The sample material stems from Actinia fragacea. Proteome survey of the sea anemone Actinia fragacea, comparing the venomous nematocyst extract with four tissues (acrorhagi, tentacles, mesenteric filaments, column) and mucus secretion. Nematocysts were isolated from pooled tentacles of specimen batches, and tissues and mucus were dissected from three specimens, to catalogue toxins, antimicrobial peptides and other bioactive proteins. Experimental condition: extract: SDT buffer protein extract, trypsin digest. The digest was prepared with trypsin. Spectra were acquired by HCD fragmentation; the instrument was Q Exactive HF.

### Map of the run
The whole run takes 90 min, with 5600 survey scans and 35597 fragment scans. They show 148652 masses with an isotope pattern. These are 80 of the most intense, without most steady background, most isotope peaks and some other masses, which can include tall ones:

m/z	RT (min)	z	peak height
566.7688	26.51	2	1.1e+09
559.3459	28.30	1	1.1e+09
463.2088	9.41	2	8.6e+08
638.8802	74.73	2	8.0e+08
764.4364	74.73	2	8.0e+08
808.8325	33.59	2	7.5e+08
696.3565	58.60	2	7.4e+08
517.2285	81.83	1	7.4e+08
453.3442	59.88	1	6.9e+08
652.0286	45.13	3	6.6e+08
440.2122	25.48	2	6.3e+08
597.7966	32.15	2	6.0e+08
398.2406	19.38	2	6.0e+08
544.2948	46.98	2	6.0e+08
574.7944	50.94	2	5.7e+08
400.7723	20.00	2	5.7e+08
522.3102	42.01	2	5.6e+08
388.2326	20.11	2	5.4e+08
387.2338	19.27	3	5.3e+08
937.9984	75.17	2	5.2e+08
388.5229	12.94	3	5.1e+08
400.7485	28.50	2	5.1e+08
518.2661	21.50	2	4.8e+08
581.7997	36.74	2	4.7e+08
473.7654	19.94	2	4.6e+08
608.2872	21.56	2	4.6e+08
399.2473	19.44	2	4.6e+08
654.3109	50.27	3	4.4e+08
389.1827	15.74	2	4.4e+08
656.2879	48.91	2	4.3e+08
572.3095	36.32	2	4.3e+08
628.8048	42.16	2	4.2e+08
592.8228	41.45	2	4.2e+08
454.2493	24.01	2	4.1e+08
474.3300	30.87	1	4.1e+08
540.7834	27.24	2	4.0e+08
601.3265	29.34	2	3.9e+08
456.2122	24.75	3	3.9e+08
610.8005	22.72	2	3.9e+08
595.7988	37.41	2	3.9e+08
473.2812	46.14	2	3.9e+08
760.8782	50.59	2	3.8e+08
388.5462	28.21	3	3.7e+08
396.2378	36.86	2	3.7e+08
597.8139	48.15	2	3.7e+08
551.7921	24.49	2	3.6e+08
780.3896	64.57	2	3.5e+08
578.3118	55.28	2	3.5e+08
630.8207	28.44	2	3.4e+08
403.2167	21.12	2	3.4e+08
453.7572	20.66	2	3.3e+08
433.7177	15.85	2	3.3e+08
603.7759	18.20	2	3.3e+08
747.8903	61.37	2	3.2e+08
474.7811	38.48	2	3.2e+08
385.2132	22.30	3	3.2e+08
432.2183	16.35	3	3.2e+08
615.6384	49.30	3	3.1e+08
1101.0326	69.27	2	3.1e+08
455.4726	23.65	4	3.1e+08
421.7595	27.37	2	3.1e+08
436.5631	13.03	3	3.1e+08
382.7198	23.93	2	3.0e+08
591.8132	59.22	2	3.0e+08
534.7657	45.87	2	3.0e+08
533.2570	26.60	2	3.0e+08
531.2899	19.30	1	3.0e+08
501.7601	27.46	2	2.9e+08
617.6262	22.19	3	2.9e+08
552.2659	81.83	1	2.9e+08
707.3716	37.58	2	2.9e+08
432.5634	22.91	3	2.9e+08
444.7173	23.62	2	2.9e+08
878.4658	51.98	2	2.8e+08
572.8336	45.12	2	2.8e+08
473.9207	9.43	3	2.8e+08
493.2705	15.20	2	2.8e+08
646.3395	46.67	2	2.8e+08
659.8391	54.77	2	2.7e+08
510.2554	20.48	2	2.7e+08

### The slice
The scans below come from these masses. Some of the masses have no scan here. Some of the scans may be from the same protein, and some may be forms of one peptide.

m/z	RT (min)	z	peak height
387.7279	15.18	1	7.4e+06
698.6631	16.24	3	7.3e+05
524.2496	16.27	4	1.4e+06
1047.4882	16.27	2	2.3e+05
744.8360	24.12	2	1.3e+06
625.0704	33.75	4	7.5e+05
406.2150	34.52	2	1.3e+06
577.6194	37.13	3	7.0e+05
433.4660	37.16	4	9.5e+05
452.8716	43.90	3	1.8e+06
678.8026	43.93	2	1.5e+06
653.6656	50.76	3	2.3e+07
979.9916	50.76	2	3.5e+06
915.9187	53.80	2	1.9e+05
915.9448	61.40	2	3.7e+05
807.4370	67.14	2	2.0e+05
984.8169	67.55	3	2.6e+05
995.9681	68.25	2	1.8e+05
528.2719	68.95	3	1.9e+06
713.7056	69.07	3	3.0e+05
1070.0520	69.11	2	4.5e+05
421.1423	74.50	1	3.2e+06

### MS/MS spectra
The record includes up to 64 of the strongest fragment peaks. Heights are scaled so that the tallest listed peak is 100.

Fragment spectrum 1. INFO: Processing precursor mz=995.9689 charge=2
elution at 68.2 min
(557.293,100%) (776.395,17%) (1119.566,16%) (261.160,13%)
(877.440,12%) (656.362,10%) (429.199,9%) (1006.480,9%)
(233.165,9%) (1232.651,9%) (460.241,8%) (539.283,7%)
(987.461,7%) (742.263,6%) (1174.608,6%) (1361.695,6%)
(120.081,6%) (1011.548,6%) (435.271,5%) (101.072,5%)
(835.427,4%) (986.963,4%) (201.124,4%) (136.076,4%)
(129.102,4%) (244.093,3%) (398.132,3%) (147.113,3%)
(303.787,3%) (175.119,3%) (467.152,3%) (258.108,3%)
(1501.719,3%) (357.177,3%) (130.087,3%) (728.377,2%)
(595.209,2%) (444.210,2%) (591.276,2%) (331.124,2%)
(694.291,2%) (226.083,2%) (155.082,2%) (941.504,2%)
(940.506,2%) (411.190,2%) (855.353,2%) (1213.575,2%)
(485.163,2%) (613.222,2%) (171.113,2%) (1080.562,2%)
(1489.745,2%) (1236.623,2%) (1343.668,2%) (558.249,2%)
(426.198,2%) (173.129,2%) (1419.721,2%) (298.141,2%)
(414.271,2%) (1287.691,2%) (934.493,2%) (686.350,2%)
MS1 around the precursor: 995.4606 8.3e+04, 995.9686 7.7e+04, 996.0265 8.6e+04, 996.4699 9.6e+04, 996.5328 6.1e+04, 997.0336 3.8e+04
Labelled peaks: y1 +R = 175.119; y3 +IF = 435.271; y6 +PED = 776.395; y7 +T = 877.440; y8 +E = 1006.480; y9 +L = 1119.566; y10 +I = 1232.651; y11 +E = 1361.695; y12 +Q = 1489.745; b2 +QD = 244.093; y11-H2O = 1343.668; b2-H2O = 226.083; b4-NH3 = 398.132; b5-NH3 = 485.163; b6-NH3 = 613.222; b7-NH3 = 742.263; b8-NH3 = 855.353; a1 = 101.072; precursor-H2O^2 = 986.963; precursor-NH3^2 = 987.461; imm. F = 120.081
ID: QDNGSQEILETPEDIFR
ID confidence: 90%
Source protein: FK506-binding protein 5-like (LOC116290839, A0A6P8HFQ2, Actinia tenebrosa)
Likely interfering peptide: FLLSDQLYANAVVPPSEK, charge 2, m/z 996.03; its peaks: y1 = 147.113; b2 = 261.160; y4 = 460.241; y5 = 557.293; y6 = 656.362; y9 = 940.506; y10 = 1011.548; y11 = 1174.608; b11 = 1236.623; y12 = 1287.691

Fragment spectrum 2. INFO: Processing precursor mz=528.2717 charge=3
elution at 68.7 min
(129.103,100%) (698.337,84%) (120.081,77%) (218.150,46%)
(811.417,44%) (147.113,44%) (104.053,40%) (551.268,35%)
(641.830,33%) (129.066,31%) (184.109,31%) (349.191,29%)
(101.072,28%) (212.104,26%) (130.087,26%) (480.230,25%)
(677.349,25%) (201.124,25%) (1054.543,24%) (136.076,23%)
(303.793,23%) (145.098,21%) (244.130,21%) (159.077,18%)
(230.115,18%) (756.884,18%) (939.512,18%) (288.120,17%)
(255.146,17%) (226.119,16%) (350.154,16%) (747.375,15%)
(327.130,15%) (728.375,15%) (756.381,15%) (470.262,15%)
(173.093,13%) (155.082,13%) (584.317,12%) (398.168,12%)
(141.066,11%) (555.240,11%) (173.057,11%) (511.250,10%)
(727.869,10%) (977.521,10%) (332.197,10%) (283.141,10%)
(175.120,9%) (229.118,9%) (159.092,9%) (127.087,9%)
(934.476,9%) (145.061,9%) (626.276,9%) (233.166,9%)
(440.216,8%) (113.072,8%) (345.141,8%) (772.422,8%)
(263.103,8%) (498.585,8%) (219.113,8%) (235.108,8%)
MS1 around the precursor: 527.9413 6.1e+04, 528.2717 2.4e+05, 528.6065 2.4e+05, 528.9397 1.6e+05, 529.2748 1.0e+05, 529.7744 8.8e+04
Labelled peaks: y1 +K = 147.113; y2 +A = 218.150; y3 +M = 349.191; y4 +M = 480.230; y5 +A = 551.268; y6 +F = 698.337; y7 +I = 811.417; y8 +K = 939.512; y8^2 = 470.262; y9 +D = 1054.543; y10^2 +I = 584.317; y11^2 +D = 641.830; y12^2 +A = 677.349; y13^2 +T = 727.869; y14^2 +G = 756.381; b2 +AG = 129.066; b3 +T = 230.115; y1-H2O = 129.103; y1-NH3 = 130.087; y2-NH3 = 201.124; y14-H2O^2 = 747.375; b3-H2O = 212.104; b4-H2O = 283.141; b5-H2O = 398.168; b6-H2O = 511.250; b7-H2O = 626.276; a2 = 101.072; internal-GT-H2O = 141.066; internal-TA-CO = 145.098; internal-TA-H2O = 155.082; internal-GT = 159.077; internal-TA = 173.093; internal-FA = 219.113; internal-DI = 229.118; internal-DK = 244.130; internal-TAD = 288.120; internal-IFA = 332.197; internal-GTAD = 345.141; internal-FAM = 350.154; imm. M = 104.053; imm. F = 120.081; y13^2+i = 728.375; y14^2+i = 756.884
ID: AGTADIDKIFAMMAK
ID confidence: 99%
Source protein: FK506-binding protein 5-like (LOC116290839, A0A6P8HFQ2, Actinia tenebrosa)

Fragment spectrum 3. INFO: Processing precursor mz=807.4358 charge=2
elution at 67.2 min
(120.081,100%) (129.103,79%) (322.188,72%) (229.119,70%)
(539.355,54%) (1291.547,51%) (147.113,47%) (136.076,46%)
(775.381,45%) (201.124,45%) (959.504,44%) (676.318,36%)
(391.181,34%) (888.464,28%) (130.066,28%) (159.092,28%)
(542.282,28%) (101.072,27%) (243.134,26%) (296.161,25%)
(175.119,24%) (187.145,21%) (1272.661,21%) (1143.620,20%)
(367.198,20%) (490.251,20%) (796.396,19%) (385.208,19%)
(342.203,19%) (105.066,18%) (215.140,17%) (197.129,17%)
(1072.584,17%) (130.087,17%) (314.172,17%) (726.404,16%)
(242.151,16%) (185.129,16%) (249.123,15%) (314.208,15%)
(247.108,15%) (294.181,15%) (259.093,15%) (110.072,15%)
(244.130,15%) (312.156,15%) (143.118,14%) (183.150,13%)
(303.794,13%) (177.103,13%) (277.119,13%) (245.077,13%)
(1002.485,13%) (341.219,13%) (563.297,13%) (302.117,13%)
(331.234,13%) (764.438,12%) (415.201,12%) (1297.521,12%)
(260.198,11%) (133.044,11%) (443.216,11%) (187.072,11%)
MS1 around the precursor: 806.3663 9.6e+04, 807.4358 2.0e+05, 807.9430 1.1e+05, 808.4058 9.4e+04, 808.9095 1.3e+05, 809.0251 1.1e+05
Labelled peaks: y3 +KDE = 391.181; y4 +V = 490.251; y6 +GE = 676.318; y7 +V = 775.381; y8 +I = 888.464; y9 +A = 959.504; y10 +I = 1072.584; y11 +A = 1143.620; y12 +E = 1272.661; b2 +VE = 229.119; b3 +I = 342.203; b5 +EA = 542.282; b7 +IA = 726.404; y2-H2O = 245.077; a2 = 201.124; a3 = 314.208; internal-IEA-H2O = 296.161; internal-IEA = 314.172; internal-AIVG = 341.219; internal-EAIA = 385.208; internal-EIEA = 443.216
ID: VEIEAIAIVGEVKDE
ID confidence: 99%
Source protein: 2-iminobutanoate/2-iminopropanoate deaminase-like isoform X2 (LOC116288938, A0A6P8HGF7, Actinia tenebrosa)

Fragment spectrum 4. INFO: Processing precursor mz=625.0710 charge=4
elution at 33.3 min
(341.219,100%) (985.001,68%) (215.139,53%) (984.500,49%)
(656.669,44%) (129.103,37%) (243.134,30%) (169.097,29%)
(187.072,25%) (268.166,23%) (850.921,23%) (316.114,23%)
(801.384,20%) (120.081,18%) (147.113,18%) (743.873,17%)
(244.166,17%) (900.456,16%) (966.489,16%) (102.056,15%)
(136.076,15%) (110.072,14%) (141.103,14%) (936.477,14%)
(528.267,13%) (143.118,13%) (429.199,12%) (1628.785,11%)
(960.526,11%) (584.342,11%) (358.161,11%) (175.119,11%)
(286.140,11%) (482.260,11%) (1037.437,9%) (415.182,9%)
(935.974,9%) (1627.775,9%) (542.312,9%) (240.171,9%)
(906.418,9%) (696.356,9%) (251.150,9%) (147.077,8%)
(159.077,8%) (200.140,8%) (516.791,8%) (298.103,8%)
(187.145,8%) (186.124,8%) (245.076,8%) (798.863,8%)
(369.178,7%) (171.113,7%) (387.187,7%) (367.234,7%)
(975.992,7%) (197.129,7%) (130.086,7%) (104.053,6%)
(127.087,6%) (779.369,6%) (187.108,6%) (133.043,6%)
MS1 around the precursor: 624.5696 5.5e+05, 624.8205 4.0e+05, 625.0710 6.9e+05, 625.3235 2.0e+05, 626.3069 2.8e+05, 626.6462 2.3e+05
Labelled peaks: y1 +K = 147.113; y2 +P = 244.166; y3 +P = 341.219; y3^2 = 171.113; y6 +GSV = 584.342; y14^2 = 743.873; y15^2 +D = 801.384; y16^2 +V = 850.921; y17^2 +V = 900.456; y18^2 +A = 935.974; y19^2 +P = 984.500; y19^3 = 656.669; b2 +IE = 243.134; b3 +D = 358.161; b4 +A = 429.199; b5 +V = 528.267; b7 +PA = 696.356; y1-H2O = 129.103; y1-NH3 = 130.086; y19-NH3^2 = 975.992; a2 = 215.139; internal-PA-CO = 141.103; internal-DA-CO = 159.077; internal-PA = 169.097; internal-DA = 187.072; internal-SV = 187.108; internal-VP = 197.129; internal-ED = 245.076; internal-AVP = 268.166; internal-DAV = 286.140; internal-EDA-H2O = 298.103; internal-EDA = 316.114; internal-VPAV = 367.234; internal-KEE-H2O = 369.178; internal-KEE = 387.187; internal-EDAV = 415.182; internal-PAVVD = 482.260; imm. E = 102.056; y18^2+i = 936.477; y19^2+i = 985.001
ID: IEDAVPAVVDGESKKEEN(deam)GSVPPK selected as M+2
ID confidence: 90%
Source protein: Failed axon connections homolog (LOC116292858, A0A6P8HM51, Actinia tenebrosa)

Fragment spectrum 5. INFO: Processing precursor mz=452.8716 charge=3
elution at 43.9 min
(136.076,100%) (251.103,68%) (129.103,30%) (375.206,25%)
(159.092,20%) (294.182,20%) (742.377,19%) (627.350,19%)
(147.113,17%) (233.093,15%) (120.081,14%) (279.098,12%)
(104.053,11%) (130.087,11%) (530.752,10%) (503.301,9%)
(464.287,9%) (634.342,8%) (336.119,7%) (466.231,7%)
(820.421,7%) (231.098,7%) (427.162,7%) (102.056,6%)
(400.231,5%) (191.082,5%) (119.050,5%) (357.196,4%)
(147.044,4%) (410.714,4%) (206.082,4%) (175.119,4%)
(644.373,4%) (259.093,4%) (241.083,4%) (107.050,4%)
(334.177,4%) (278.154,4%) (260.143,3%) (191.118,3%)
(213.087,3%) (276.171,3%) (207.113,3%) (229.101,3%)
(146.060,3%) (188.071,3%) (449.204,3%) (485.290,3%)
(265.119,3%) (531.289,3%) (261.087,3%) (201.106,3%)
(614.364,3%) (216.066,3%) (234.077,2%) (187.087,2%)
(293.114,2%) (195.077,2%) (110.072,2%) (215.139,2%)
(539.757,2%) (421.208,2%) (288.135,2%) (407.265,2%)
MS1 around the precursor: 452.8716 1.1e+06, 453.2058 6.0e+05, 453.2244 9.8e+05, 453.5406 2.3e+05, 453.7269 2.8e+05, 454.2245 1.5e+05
Labelled peaks: y1 +K = 147.113; y2 +M = 278.154; y3 +P = 375.206; y4 +K = 503.301; y5 +M = 634.342; y6 +W = 820.421; y6^2 = 410.714; y8^2 +EE = 539.757; b2 +DY = 279.098; y1-H2O = 129.103; y1-NH3 = 130.087; y2-H2O = 260.143; y3-H2O = 357.196; y4-H2O = 485.290; y7-H2O^2 = 466.231; y8-H2O^2 = 530.752; b2-H2O = 261.087; a2 = 251.103; internal-PM-CO = 201.106; internal-PM = 229.101; internal-EE-CO = 231.098; internal-EE-H2O = 241.083; internal-EE = 259.093; internal-YE-CO = 265.119; internal-YE = 293.114; imm. E = 102.056; imm. M = 104.053; imm. Y = 136.076; imm. W = 159.092
ID: DYEEWMKPMK
ID confidence: 99%
Source protein: FK506-binding protein 5-like (LOC116290839, A0A6P8HFQ2, Actinia tenebrosa)

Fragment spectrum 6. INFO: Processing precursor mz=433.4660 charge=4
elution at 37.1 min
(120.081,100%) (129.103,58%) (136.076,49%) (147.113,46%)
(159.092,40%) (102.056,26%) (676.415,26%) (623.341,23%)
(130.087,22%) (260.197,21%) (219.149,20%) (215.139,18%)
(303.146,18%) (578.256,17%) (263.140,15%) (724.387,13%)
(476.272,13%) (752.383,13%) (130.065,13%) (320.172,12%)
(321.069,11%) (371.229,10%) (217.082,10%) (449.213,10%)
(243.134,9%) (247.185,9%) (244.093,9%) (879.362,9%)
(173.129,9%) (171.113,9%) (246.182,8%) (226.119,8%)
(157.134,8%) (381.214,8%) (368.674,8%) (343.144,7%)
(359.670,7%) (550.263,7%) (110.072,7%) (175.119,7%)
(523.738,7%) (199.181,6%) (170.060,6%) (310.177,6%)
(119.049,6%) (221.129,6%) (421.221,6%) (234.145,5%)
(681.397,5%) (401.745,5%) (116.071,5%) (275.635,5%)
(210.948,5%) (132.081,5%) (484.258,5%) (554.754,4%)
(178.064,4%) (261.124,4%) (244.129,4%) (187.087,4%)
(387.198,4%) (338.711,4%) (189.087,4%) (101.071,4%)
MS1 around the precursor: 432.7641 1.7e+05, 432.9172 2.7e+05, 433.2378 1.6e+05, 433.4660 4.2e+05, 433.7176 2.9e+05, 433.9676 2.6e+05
Labelled peaks: y1 +K = 147.113; y2 +I = 260.197; y4 +SE = 476.272; y5 +F = 623.341; y6 +T = 724.387; y8^2 +DK = 484.258; b2 +YR = 320.172; b3 +E = 449.213; b4 +E = 578.256; b6 +WD = 879.362; b8^2 +KT = 554.754; y1-H2O = 129.103; y1-NH3 = 130.087; y3-H2O = 371.229; b2-NH3 = 303.146; a3 = 421.221; a4 = 550.263; internal-SE-CO = 189.087; internal-EI-CO = 215.139; internal-SE = 217.082; internal-EI = 243.134; internal-DK = 244.129; imm. E = 102.056; imm. F = 120.081; imm. Y = 136.076; imm. W = 159.092
ID: YREEWDKTFSEIK
ID confidence: 99%
Source protein: FK506-binding protein 5-like (LOC116290839, A0A6P8HFQ2, Actinia tenebrosa)

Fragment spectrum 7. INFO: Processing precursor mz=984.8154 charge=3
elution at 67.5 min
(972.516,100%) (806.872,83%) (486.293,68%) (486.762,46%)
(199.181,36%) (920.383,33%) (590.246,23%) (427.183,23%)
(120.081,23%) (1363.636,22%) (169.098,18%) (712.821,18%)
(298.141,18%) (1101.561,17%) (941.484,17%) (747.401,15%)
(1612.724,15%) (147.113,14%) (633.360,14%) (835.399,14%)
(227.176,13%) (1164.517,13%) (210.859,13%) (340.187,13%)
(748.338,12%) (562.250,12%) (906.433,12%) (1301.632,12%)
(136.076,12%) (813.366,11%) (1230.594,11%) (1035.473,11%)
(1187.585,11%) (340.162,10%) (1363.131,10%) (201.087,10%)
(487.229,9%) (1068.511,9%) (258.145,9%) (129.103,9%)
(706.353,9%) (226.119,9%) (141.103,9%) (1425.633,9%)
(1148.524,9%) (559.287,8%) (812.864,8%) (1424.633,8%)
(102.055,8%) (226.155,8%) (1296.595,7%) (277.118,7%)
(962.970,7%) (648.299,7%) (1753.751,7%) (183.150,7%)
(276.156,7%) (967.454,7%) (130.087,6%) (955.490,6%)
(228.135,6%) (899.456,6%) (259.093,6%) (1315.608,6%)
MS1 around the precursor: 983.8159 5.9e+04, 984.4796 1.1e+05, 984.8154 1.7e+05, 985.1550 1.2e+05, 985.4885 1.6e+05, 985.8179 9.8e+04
Labelled peaks: y1 +K = 147.113; y2 +E = 276.156; y4 +PL = 486.293; y5 +F = 633.360; y6 +N = 747.401; y8 +PQ = 972.516; y8^2 = 486.762; y9 +E = 1101.561; y10 +E = 1230.594; y11 +A = 1301.632; y18^2 = 1068.511; y23^2 = 1363.131; b2 +LL = 227.176; y1-H2O = 129.103; y1-NH3 = 130.087; y2-H2O = 258.145; y8-NH3 = 955.490; a2 = 199.181; internal-PA-CO = 141.103; internal-PA = 169.098; internal-AE = 201.087; internal-PQ = 226.119; internal-PK = 226.155; internal-EE = 259.093; internal-FE = 277.118; internal-PAE = 298.141; internal-PQN = 340.162; internal-PLE = 340.187; internal-PAEE = 427.183; internal-PQNF = 487.229; internal-PKGFE = 559.287; internal-PAEEY = 590.246; internal-PKGFEF = 706.353; imm. E = 102.055; imm. F = 120.081; imm. Y = 136.076; y23^2+i = 1363.636
ID: LLPAEEYPKGFEFEAEEPQNFPLEK selected as M+1
ID confidence: 90%
Source protein: Sodium/potassium-transporting ATPase subunit alpha (LOC116297980, A0A6P8IAD9, Actinia tenebrosa)

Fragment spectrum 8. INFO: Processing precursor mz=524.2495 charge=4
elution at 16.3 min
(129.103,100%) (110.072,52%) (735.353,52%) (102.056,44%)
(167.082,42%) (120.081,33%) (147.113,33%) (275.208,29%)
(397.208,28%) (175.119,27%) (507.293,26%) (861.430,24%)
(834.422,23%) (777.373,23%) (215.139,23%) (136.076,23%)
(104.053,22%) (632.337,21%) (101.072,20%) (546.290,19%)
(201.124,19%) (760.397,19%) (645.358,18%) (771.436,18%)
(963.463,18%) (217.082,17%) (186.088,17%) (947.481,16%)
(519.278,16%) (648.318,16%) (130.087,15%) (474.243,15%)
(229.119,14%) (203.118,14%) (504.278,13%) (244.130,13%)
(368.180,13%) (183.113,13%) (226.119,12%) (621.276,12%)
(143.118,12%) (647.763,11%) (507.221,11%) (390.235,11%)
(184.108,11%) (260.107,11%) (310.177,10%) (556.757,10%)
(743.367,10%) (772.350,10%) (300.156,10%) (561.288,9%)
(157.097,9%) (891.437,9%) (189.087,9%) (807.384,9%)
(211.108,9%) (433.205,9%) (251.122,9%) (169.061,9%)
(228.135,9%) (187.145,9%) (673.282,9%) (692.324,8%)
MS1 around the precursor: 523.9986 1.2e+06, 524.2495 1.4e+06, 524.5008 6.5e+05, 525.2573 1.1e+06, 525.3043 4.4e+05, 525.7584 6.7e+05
Labelled peaks: y1 +K = 147.113; y2 +K = 275.208; y3 +D = 390.235; y4 +E = 519.278; y5 +E = 648.318; y6 +S = 735.353; y6^2 = 368.180; y7 +V = 834.422; y8 +E = 963.463; b2 +QM = 260.107; y1-H2O = 129.103; y1-NH3 = 130.087; b9-H2O^2 = 507.221; b10-H2O^2 = 556.757; b11-H2O^2 = 621.276; a1 = 101.072; imm. E = 102.056; imm. M = 104.053
ID: QMVDKDGQEVEVSEEDKK selected as M+1
ID confidence: 99%
Source protein: FK506-binding protein 5-like (LOC116290839, A0A6P8HFQ2, Actinia tenebrosa)

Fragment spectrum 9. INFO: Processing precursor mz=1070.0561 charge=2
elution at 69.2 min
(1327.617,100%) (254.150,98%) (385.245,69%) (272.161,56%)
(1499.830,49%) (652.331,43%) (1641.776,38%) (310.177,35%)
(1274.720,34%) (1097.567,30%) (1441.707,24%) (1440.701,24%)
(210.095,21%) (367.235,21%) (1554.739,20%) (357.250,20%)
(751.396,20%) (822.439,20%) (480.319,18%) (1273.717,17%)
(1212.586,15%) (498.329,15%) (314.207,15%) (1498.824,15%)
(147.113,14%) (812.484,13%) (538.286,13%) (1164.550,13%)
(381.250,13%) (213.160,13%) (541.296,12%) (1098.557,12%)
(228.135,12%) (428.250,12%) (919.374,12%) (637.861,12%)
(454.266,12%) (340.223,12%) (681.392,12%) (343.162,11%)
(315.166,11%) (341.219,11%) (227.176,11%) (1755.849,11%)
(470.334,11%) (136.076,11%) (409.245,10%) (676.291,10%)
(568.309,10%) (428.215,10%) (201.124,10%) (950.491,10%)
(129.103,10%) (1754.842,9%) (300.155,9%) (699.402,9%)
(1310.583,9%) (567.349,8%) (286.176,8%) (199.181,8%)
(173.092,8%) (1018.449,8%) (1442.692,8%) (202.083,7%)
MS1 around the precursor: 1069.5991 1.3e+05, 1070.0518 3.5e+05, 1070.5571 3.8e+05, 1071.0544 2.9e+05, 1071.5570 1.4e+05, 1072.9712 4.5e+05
Labelled peaks: y1 +K = 147.113; y2 +Y = 310.177; y3 +V = 409.245; y4 +E = 538.286; y5 +N = 652.331; y6 +V = 751.396; y7 +A = 822.439; y8 +Q = 950.491; y9 +F = 1097.567; y10 +D = 1212.586; y11 +N(deam) = 1327.617; y12 +I = 1440.701; y13 +N = 1554.739; b7 = 699.402; b8 +I = 812.484; y1-H2O = 129.103; y11-NH3 = 1310.583; b6-H2O = 567.349; b7-H2O = 681.392; internal-TVL = 314.207; internal-NIN(deam) = 343.162; imm. Y = 136.076; y12+i = 1441.707
ID: TTVLLGNIN(deam)DFQAVNEVYK
ID confidence: 90%
Alternatives: TTVLGLNIN(deam)DFQAVNEVYK (prob. 10%)
These differ by one swap of neighbours.
Source protein: 2-iminobutanoate/2-iminopropanoate deaminase-like isoform X2 (LOC116288938, A0A6P8HGF7, Actinia tenebrosa)

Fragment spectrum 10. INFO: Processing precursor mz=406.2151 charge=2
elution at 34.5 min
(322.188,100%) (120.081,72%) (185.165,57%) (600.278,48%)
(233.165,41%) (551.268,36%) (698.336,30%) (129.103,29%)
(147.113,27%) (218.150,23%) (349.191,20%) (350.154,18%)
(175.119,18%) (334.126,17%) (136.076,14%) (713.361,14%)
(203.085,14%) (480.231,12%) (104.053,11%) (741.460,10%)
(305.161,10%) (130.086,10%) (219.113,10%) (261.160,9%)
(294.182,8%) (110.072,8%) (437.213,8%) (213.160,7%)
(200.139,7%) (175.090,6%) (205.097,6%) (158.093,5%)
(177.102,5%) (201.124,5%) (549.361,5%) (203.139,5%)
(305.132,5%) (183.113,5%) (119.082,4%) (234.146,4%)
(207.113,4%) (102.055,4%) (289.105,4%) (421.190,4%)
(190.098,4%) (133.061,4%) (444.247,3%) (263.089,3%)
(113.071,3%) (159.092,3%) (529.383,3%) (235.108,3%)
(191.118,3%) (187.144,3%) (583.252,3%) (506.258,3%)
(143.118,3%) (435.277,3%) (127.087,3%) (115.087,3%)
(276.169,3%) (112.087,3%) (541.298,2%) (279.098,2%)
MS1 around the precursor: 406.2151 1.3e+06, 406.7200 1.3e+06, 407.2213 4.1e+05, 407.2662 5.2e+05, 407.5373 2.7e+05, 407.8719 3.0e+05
Against scan 2, this peptide measures about 771.38 Da lighter. Shared peaks include that scan's y1, y2, y3, y4, y5 and y6.
Labelled peaks: y1 +K = 147.113; y2 +A = 218.150; y3 +M = 349.191; y4 +M = 480.231; y5 +A = 551.268; y6 +F = 698.336; b2 +IF = 261.160; y1-H2O = 129.103; y1-NH3 = 130.086; y2-H2O = 200.139; y2-NH3 = 201.124; a2 = 233.165; internal-AMM = 334.126; internal-FAM = 350.154; imm. M = 104.053; imm. F = 120.081
ID: IFAMMAK
ID confidence: 99%
Source protein: FK506-binding protein 5-like (LOC116290839, A0A6P8HFQ2, Actinia tenebrosa)

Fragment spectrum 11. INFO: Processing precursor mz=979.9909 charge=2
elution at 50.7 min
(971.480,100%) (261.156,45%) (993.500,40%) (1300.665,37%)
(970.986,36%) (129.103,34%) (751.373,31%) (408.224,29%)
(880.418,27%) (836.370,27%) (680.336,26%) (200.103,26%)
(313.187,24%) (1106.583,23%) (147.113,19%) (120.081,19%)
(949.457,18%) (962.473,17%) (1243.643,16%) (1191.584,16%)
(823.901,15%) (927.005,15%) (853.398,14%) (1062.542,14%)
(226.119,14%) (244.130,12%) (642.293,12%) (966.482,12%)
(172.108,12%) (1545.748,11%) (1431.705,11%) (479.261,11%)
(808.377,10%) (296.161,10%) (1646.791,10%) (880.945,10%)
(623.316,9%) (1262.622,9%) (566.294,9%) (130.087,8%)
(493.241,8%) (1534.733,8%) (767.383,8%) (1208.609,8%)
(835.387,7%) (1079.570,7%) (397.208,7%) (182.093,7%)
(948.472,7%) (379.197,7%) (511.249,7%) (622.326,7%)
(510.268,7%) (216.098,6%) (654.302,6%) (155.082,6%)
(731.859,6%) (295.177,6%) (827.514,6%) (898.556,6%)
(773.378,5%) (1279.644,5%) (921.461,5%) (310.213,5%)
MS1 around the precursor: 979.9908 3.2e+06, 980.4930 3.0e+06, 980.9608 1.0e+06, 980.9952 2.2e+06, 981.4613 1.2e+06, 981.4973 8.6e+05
Labelled peaks: y1 +K = 147.113; y2 +N = 261.156; y3 +F = 408.224; y4 +A = 479.261; y5 +S = 566.294; y6 +G = 623.316; y7 +G = 680.336; y8 +A = 751.373; y9 +E = 880.418; y10 +L = 993.500; y11 +I = 1106.583; y12 +H = 1243.643; y12^2 = 622.326; y13 +G = 1300.665; y14 +M = 1431.705; y15 +N = 1545.748; y15^2 = 773.378; y16 +T = 1646.791; y16^2 = 823.901; b2 +QA = 200.103; b3 +L = 313.187; b8 = 853.398; b9 +I = 966.482; b10 +L = 1079.570; b11 +E = 1208.609; b12 +A = 1279.644; y1-H2O = 129.103; y1-NH3 = 130.087; y2-NH3 = 244.130; b2-H2O = 182.093; b3-H2O = 295.177; b3-NH3 = 296.161; b4-NH3 = 397.208; b5-H2O = 510.268; b5-NH3 = 511.249; b6-NH3 = 642.293; b8-H2O = 835.387; b8-NH3 = 836.370; b9-H2O = 948.472; b9-NH3 = 949.457; b10-NH3 = 1062.542; b11-NH3 = 1191.584; b12-NH3 = 1262.622; b15-H2O^2 = 731.859; b16-NH3 = 1534.733; b16-H2O^2 = 767.383; a2 = 172.108; precursor-H2O^2 = 970.986; precursor-NH3^2 = 971.480; internal-TN = 216.098; imm. F = 120.081
ID: QALTNMGHILEAGGSAFNK
ID confidence: 99%
Source protein: 2-iminobutanoate/2-iminopropanoate deaminase-like isoform X2 (LOC116288938, A0A6P8HGF7, Actinia tenebrosa)

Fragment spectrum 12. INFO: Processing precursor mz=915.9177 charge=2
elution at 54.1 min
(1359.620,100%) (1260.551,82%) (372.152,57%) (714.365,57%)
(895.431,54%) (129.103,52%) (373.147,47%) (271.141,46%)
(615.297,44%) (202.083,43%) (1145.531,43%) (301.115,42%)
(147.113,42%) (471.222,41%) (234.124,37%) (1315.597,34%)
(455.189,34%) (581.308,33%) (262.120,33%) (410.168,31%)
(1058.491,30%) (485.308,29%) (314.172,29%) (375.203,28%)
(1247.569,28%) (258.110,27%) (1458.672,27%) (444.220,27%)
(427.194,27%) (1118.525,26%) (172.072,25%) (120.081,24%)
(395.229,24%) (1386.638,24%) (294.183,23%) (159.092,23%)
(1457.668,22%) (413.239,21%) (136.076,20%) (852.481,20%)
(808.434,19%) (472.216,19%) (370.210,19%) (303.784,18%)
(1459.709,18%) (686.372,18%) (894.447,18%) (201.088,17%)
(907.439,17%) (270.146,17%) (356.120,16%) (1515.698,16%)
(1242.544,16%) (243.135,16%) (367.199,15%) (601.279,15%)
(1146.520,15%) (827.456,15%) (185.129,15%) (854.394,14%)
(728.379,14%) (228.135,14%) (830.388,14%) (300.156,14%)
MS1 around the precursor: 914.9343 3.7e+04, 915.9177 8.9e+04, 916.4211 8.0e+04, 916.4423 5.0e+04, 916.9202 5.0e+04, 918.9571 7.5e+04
Labelled peaks: y1 +K = 147.113; y2 +F = 294.183; y3 +T = 395.229; y4 +W = 581.308; y7 +GQE = 895.431; y8 +Y = 1058.491; y9 +S = 1145.531; y10 +D = 1260.551; y11 +V = 1359.620; y13 +GV = 1515.698; b2 +SN = 202.083; b4 +NG = 373.147; b5 +V = 472.216; y1-H2O = 129.103; y10-H2O = 1242.544; b4-NH3 = 356.120; b5-NH3 = 455.189; a5 = 444.220; internal-NGV = 271.141; internal-VVD = 314.172; internal-NGVV = 370.210; imm. F = 120.081; imm. Y = 136.076; imm. W = 159.092
ID: SNNGVVDSYGQEWTFK
ID confidence: 99%
Source protein: Sodium/potassium-transporting ATPase subunit alpha (LOC116297980, A0A6P8IAD9, Actinia tenebrosa)

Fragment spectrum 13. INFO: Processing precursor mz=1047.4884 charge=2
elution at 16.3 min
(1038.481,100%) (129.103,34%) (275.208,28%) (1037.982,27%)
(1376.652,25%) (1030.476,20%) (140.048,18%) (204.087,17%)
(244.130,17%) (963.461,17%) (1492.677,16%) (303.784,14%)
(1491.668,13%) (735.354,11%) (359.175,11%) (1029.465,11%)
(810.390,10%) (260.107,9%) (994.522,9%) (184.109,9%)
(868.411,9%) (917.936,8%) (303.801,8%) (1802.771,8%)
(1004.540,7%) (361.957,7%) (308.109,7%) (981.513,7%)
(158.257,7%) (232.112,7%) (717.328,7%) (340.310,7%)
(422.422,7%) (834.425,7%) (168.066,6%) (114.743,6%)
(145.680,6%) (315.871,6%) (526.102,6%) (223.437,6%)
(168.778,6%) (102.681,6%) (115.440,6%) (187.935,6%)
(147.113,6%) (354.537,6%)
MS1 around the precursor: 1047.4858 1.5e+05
Labelled peaks: y1 +K = 147.113; y2 +K = 275.208; y6 = 735.354; y7 +V = 834.425; y8 +E = 963.461; y12 = 1376.652; y13 +D = 1491.668; y14^2 +K = 810.390; b2 +QM = 260.107; b3 +V = 359.175; b6 +DKD = 717.328; y1-H2O = 129.103; a2 = 232.112; precursor-H2O^2 = 1037.982; precursor-NH3^2 = 1038.481; internal-DK = 244.130; y13+i = 1492.677
ID: QMVDKDGQEVEVSEEDKK selected as M+1
ID confidence: 99%
Source protein: FK506-binding protein 5-like (LOC116290839, A0A6P8HFQ2, Actinia tenebrosa)

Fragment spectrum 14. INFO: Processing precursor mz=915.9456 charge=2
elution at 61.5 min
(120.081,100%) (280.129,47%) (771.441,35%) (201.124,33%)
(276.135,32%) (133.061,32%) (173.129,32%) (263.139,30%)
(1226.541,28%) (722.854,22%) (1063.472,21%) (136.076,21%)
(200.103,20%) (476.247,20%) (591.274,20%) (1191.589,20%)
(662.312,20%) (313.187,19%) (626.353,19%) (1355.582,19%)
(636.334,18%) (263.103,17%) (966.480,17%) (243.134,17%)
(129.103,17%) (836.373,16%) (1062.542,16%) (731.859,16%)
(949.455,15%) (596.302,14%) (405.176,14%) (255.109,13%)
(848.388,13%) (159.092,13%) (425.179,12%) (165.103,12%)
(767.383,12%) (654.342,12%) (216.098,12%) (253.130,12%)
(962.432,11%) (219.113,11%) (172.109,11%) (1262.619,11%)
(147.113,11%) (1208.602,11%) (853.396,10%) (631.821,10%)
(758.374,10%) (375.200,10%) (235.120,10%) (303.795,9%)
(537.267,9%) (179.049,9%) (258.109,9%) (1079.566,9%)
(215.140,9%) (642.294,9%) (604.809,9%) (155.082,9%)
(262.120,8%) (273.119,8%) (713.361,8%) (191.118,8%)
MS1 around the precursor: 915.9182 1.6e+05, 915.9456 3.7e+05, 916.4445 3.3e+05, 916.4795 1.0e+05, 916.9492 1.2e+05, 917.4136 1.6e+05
Compared with scan 11, this peptide measures about 128.09 Da lighter. The peaks in common include that scan's b2, b3, b8, b9, b10 and b11. Moved by the same mass: scan 11's y2 to 133.061 (y1 here), y3 to 280.129 (y2 here).
Labelled peaks: y1 +N = 133.061; y2 +F = 280.129; b2 +QA = 200.103; b3 +L = 313.187; b8 = 853.396; b9 +I = 966.480; b10 +L = 1079.566; b11 +E = 1208.602; b11^2 = 604.809; y2-H2O = 262.120; y2-NH3 = 263.103; y9-NH3 = 848.388; b6-NH3 = 642.294; b8-NH3 = 836.373; b9-NH3 = 949.455; b10-NH3 = 1062.542; b11-NH3 = 1191.589; b11-NH3^2 = 596.302; b12-NH3 = 1262.619; b12-NH3^2 = 631.821; b15-H2O^2 = 731.859; b16-H2O^2 = 767.383; a2 = 172.109; internal-AF-CO = 191.118; internal-LT = 215.140; internal-TN = 216.098; internal-AF = 219.113; internal-LE = 243.134; internal-EAG = 258.109; internal-AGGS = 273.119; imm. F = 120.081
ID: QALTNMGHILEAGGSAFN
ID confidence: 90%
Source protein: 2-iminobutanoate/2-iminopropanoate deaminase-like isoform X2 (LOC116288938, A0A6P8HGF7, Actinia tenebrosa)

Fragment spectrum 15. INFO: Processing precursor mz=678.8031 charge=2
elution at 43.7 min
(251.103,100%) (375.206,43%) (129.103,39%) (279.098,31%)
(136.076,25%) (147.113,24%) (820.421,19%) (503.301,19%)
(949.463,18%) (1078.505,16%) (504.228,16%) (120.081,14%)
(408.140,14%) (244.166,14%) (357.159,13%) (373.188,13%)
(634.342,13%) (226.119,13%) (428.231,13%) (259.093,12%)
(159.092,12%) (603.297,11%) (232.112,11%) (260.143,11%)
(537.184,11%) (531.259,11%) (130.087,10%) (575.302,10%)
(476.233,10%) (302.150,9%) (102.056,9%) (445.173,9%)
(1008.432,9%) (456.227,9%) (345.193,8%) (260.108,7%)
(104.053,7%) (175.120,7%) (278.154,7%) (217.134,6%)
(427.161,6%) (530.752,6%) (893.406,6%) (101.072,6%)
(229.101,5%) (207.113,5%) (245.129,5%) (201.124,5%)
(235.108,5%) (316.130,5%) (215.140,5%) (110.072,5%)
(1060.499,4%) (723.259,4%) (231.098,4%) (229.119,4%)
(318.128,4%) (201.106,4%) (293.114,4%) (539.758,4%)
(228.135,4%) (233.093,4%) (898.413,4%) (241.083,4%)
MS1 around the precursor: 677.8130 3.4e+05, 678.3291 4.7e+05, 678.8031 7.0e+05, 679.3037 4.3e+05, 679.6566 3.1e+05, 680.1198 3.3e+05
The same neutral mass as scan 5, in a different charge state and at about the same time. Shared peaks include scan 5's b2, y1, y2, y3, y4, y5, y6 and y8^2.
Labelled peaks: y1 +K = 147.113; y2 +M = 278.154; y3 +P = 375.206; y4 +K = 503.301; y5 +M = 634.342; y6 +W = 820.421; y7 +E = 949.463; y8 +E = 1078.505; y8^2 = 539.758; b2 +DY = 279.098; b3 +E = 408.140; b4 +E = 537.184; b5 +W = 723.259; y1-H2O = 129.103; y1-NH3 = 130.087; y2-H2O = 260.143; y8-H2O = 1060.499; y8-H2O^2 = 530.752; a2 = 251.103; internal-PM-CO = 201.106; internal-PM = 229.101; internal-EE-CO = 231.098; internal-EE-H2O = 241.083; internal-EE = 259.093; internal-YE = 293.114; internal-EW = 316.130; internal-WM = 318.128; internal-EEW-H2O = 427.161; internal-EEW = 445.173; imm. E = 102.056; imm. M = 104.053; imm. Y = 136.076; imm. W = 159.092
ID: DYEEWMKPMK
ID confidence: 99%
Source protein: FK506-binding protein 5-like (LOC116290839, A0A6P8HFQ2, Actinia tenebrosa)

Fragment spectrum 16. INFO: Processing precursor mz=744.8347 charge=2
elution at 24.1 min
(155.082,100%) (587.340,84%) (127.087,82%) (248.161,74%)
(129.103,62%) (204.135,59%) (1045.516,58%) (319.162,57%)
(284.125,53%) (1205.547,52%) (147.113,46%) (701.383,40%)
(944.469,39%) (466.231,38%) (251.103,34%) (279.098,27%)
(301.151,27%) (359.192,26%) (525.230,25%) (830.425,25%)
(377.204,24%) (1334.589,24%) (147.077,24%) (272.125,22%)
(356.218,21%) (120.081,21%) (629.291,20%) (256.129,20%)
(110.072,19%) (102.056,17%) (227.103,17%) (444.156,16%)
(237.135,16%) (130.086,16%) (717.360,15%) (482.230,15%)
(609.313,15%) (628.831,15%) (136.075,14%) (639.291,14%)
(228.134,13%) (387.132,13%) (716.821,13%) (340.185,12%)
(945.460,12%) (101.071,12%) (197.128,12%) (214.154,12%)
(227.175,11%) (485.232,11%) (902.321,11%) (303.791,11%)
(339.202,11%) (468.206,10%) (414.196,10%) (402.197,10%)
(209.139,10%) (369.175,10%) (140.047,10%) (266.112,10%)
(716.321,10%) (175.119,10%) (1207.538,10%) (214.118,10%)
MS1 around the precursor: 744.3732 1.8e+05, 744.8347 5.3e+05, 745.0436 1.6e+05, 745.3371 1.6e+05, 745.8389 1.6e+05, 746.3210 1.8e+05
Labelled peaks: y1 +K = 147.113; y2 +T = 248.161; y3 +E = 377.204; y5 +PL = 587.340; y6 +N = 701.383; y7 +E = 830.425; y8 +N = 944.469; y9 +T = 1045.516; y10 +C(cam) = 1205.547; y11 +E = 1334.589; y12^2 +P = 716.321; b2 +GP = 155.082; b3 +E = 284.125; b4 +C(cam) = 444.156; y1-H2O = 129.103; y1-NH3 = 130.086; y3-H2O = 359.192; b3-H2O = 266.112; a2 = 127.087; a3 = 256.129; internal-PE = 227.103; internal-PLE = 340.185; internal-PEC(cam) = 387.132; imm. E = 102.056; y12^2+i = 716.821
ID: GPEC(cam)TNENPLETK
ID confidence: 99%
Source protein: Sodium/potassium-transporting ATPase subunit alpha (LOC116297980, A0A6P8IAD9, Actinia tenebrosa)

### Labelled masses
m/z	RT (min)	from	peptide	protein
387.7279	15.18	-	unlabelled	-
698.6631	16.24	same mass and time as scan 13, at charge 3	QMVDKDGQEVEVSEEDKK selected as M+1	FK506-binding protein 5-like (A0A6P8HFQ2)
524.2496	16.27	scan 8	QMVDKDGQEVEVSEEDKK selected as M+1	FK506-binding protein 5-like (A0A6P8HFQ2)
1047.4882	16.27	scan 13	QMVDKDGQEVEVSEEDKK selected as M+1	FK506-binding protein 5-like (A0A6P8HFQ2)
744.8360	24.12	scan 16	GPEC(cam)TNENPLETK	Sodium/potassium-transporting ATPase subunit alpha (A0A6P8IAD9)
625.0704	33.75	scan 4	IEDAVPAVVDGESKKEEN(deam)GSVPPK selected as M+2	Failed axon connections homolog (A0A6P8HM51)
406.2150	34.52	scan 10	IFAMMAK	FK506-binding protein 5-like (A0A6P8HFQ2)
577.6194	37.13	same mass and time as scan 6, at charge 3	YREEWDKTFSEIK	FK506-binding protein 5-like (A0A6P8HFQ2)
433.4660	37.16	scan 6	YREEWDKTFSEIK	FK506-binding protein 5-like (A0A6P8HFQ2)
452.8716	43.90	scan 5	DYEEWMKPMK	FK506-binding protein 5-like (A0A6P8HFQ2)
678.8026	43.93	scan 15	DYEEWMKPMK	FK506-binding protein 5-like (A0A6P8HFQ2)
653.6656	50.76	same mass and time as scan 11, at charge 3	QALTNMGHILEAGGSAFNK	2-iminobutanoate/2-iminopropanoate deaminase-like isoform X2 (A0A6P8HGF7)
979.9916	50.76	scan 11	QALTNMGHILEAGGSAFNK	2-iminobutanoate/2-iminopropanoate deaminase-like isoform X2 (A0A6P8HGF7)
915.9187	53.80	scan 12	SNNGVVDSYGQEWTFK	Sodium/potassium-transporting ATPase subunit alpha (A0A6P8IAD9)
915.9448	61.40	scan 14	QALTNMGHILEAGGSAFN	2-iminobutanoate/2-iminopropanoate deaminase-like isoform X2 (A0A6P8HGF7)
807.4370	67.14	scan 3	VEIEAIAIVGEVKDE	2-iminobutanoate/2-iminopropanoate deaminase-like isoform X2 (A0A6P8HGF7)
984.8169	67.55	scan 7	LLPAEEYPKGFEFEAEEPQNFPLEK selected as M+1	Sodium/potassium-transporting ATPase subunit alpha (A0A6P8IAD9)
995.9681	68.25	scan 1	QDNGSQEILETPEDIFR	FK506-binding protein 5-like (A0A6P8HFQ2)
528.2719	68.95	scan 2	AGTADIDKIFAMMAK	FK506-binding protein 5-like (A0A6P8HFQ2)
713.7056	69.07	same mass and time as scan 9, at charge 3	TTVLLGNIN(deam)DFQAVNEVYK	2-iminobutanoate/2-iminopropanoate deaminase-like isoform X2 (A0A6P8HGF7)
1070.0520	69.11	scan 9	TTVLLGNIN(deam)DFQAVNEVYK	2-iminobutanoate/2-iminopropanoate deaminase-like isoform X2 (A0A6P8HGF7)
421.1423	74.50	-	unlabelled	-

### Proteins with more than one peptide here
- Scans 1, 2, 5, 6, 8, 10, 13 and 15: 6 peptides of FK506-binding protein 5-like (LOC116290839, A0A6P8HFQ2, Actinia tenebrosa). These scans cover residues 395-409, 425-441, 462-471, 499-511 and 553-570 of its 643 residues.
- Scans 3, 9, 11 and 14: 4 peptides of 2-iminobutanoate/2-iminopropanoate deaminase-like isoform X2 (LOC116288938, A0A6P8HGF7, Actinia tenebrosa). These scans cover residues 65-83, 87-105 and 129-143 of its 143 residues.
- Scans 7, 12 and 16: 3 peptides of Sodium/potassium-transporting ATPase subunit alpha (LOC116297980, A0A6P8IAD9, Actinia tenebrosa). These scans cover residues 269-281, 613-637 and 949-964 of its 1078 residues.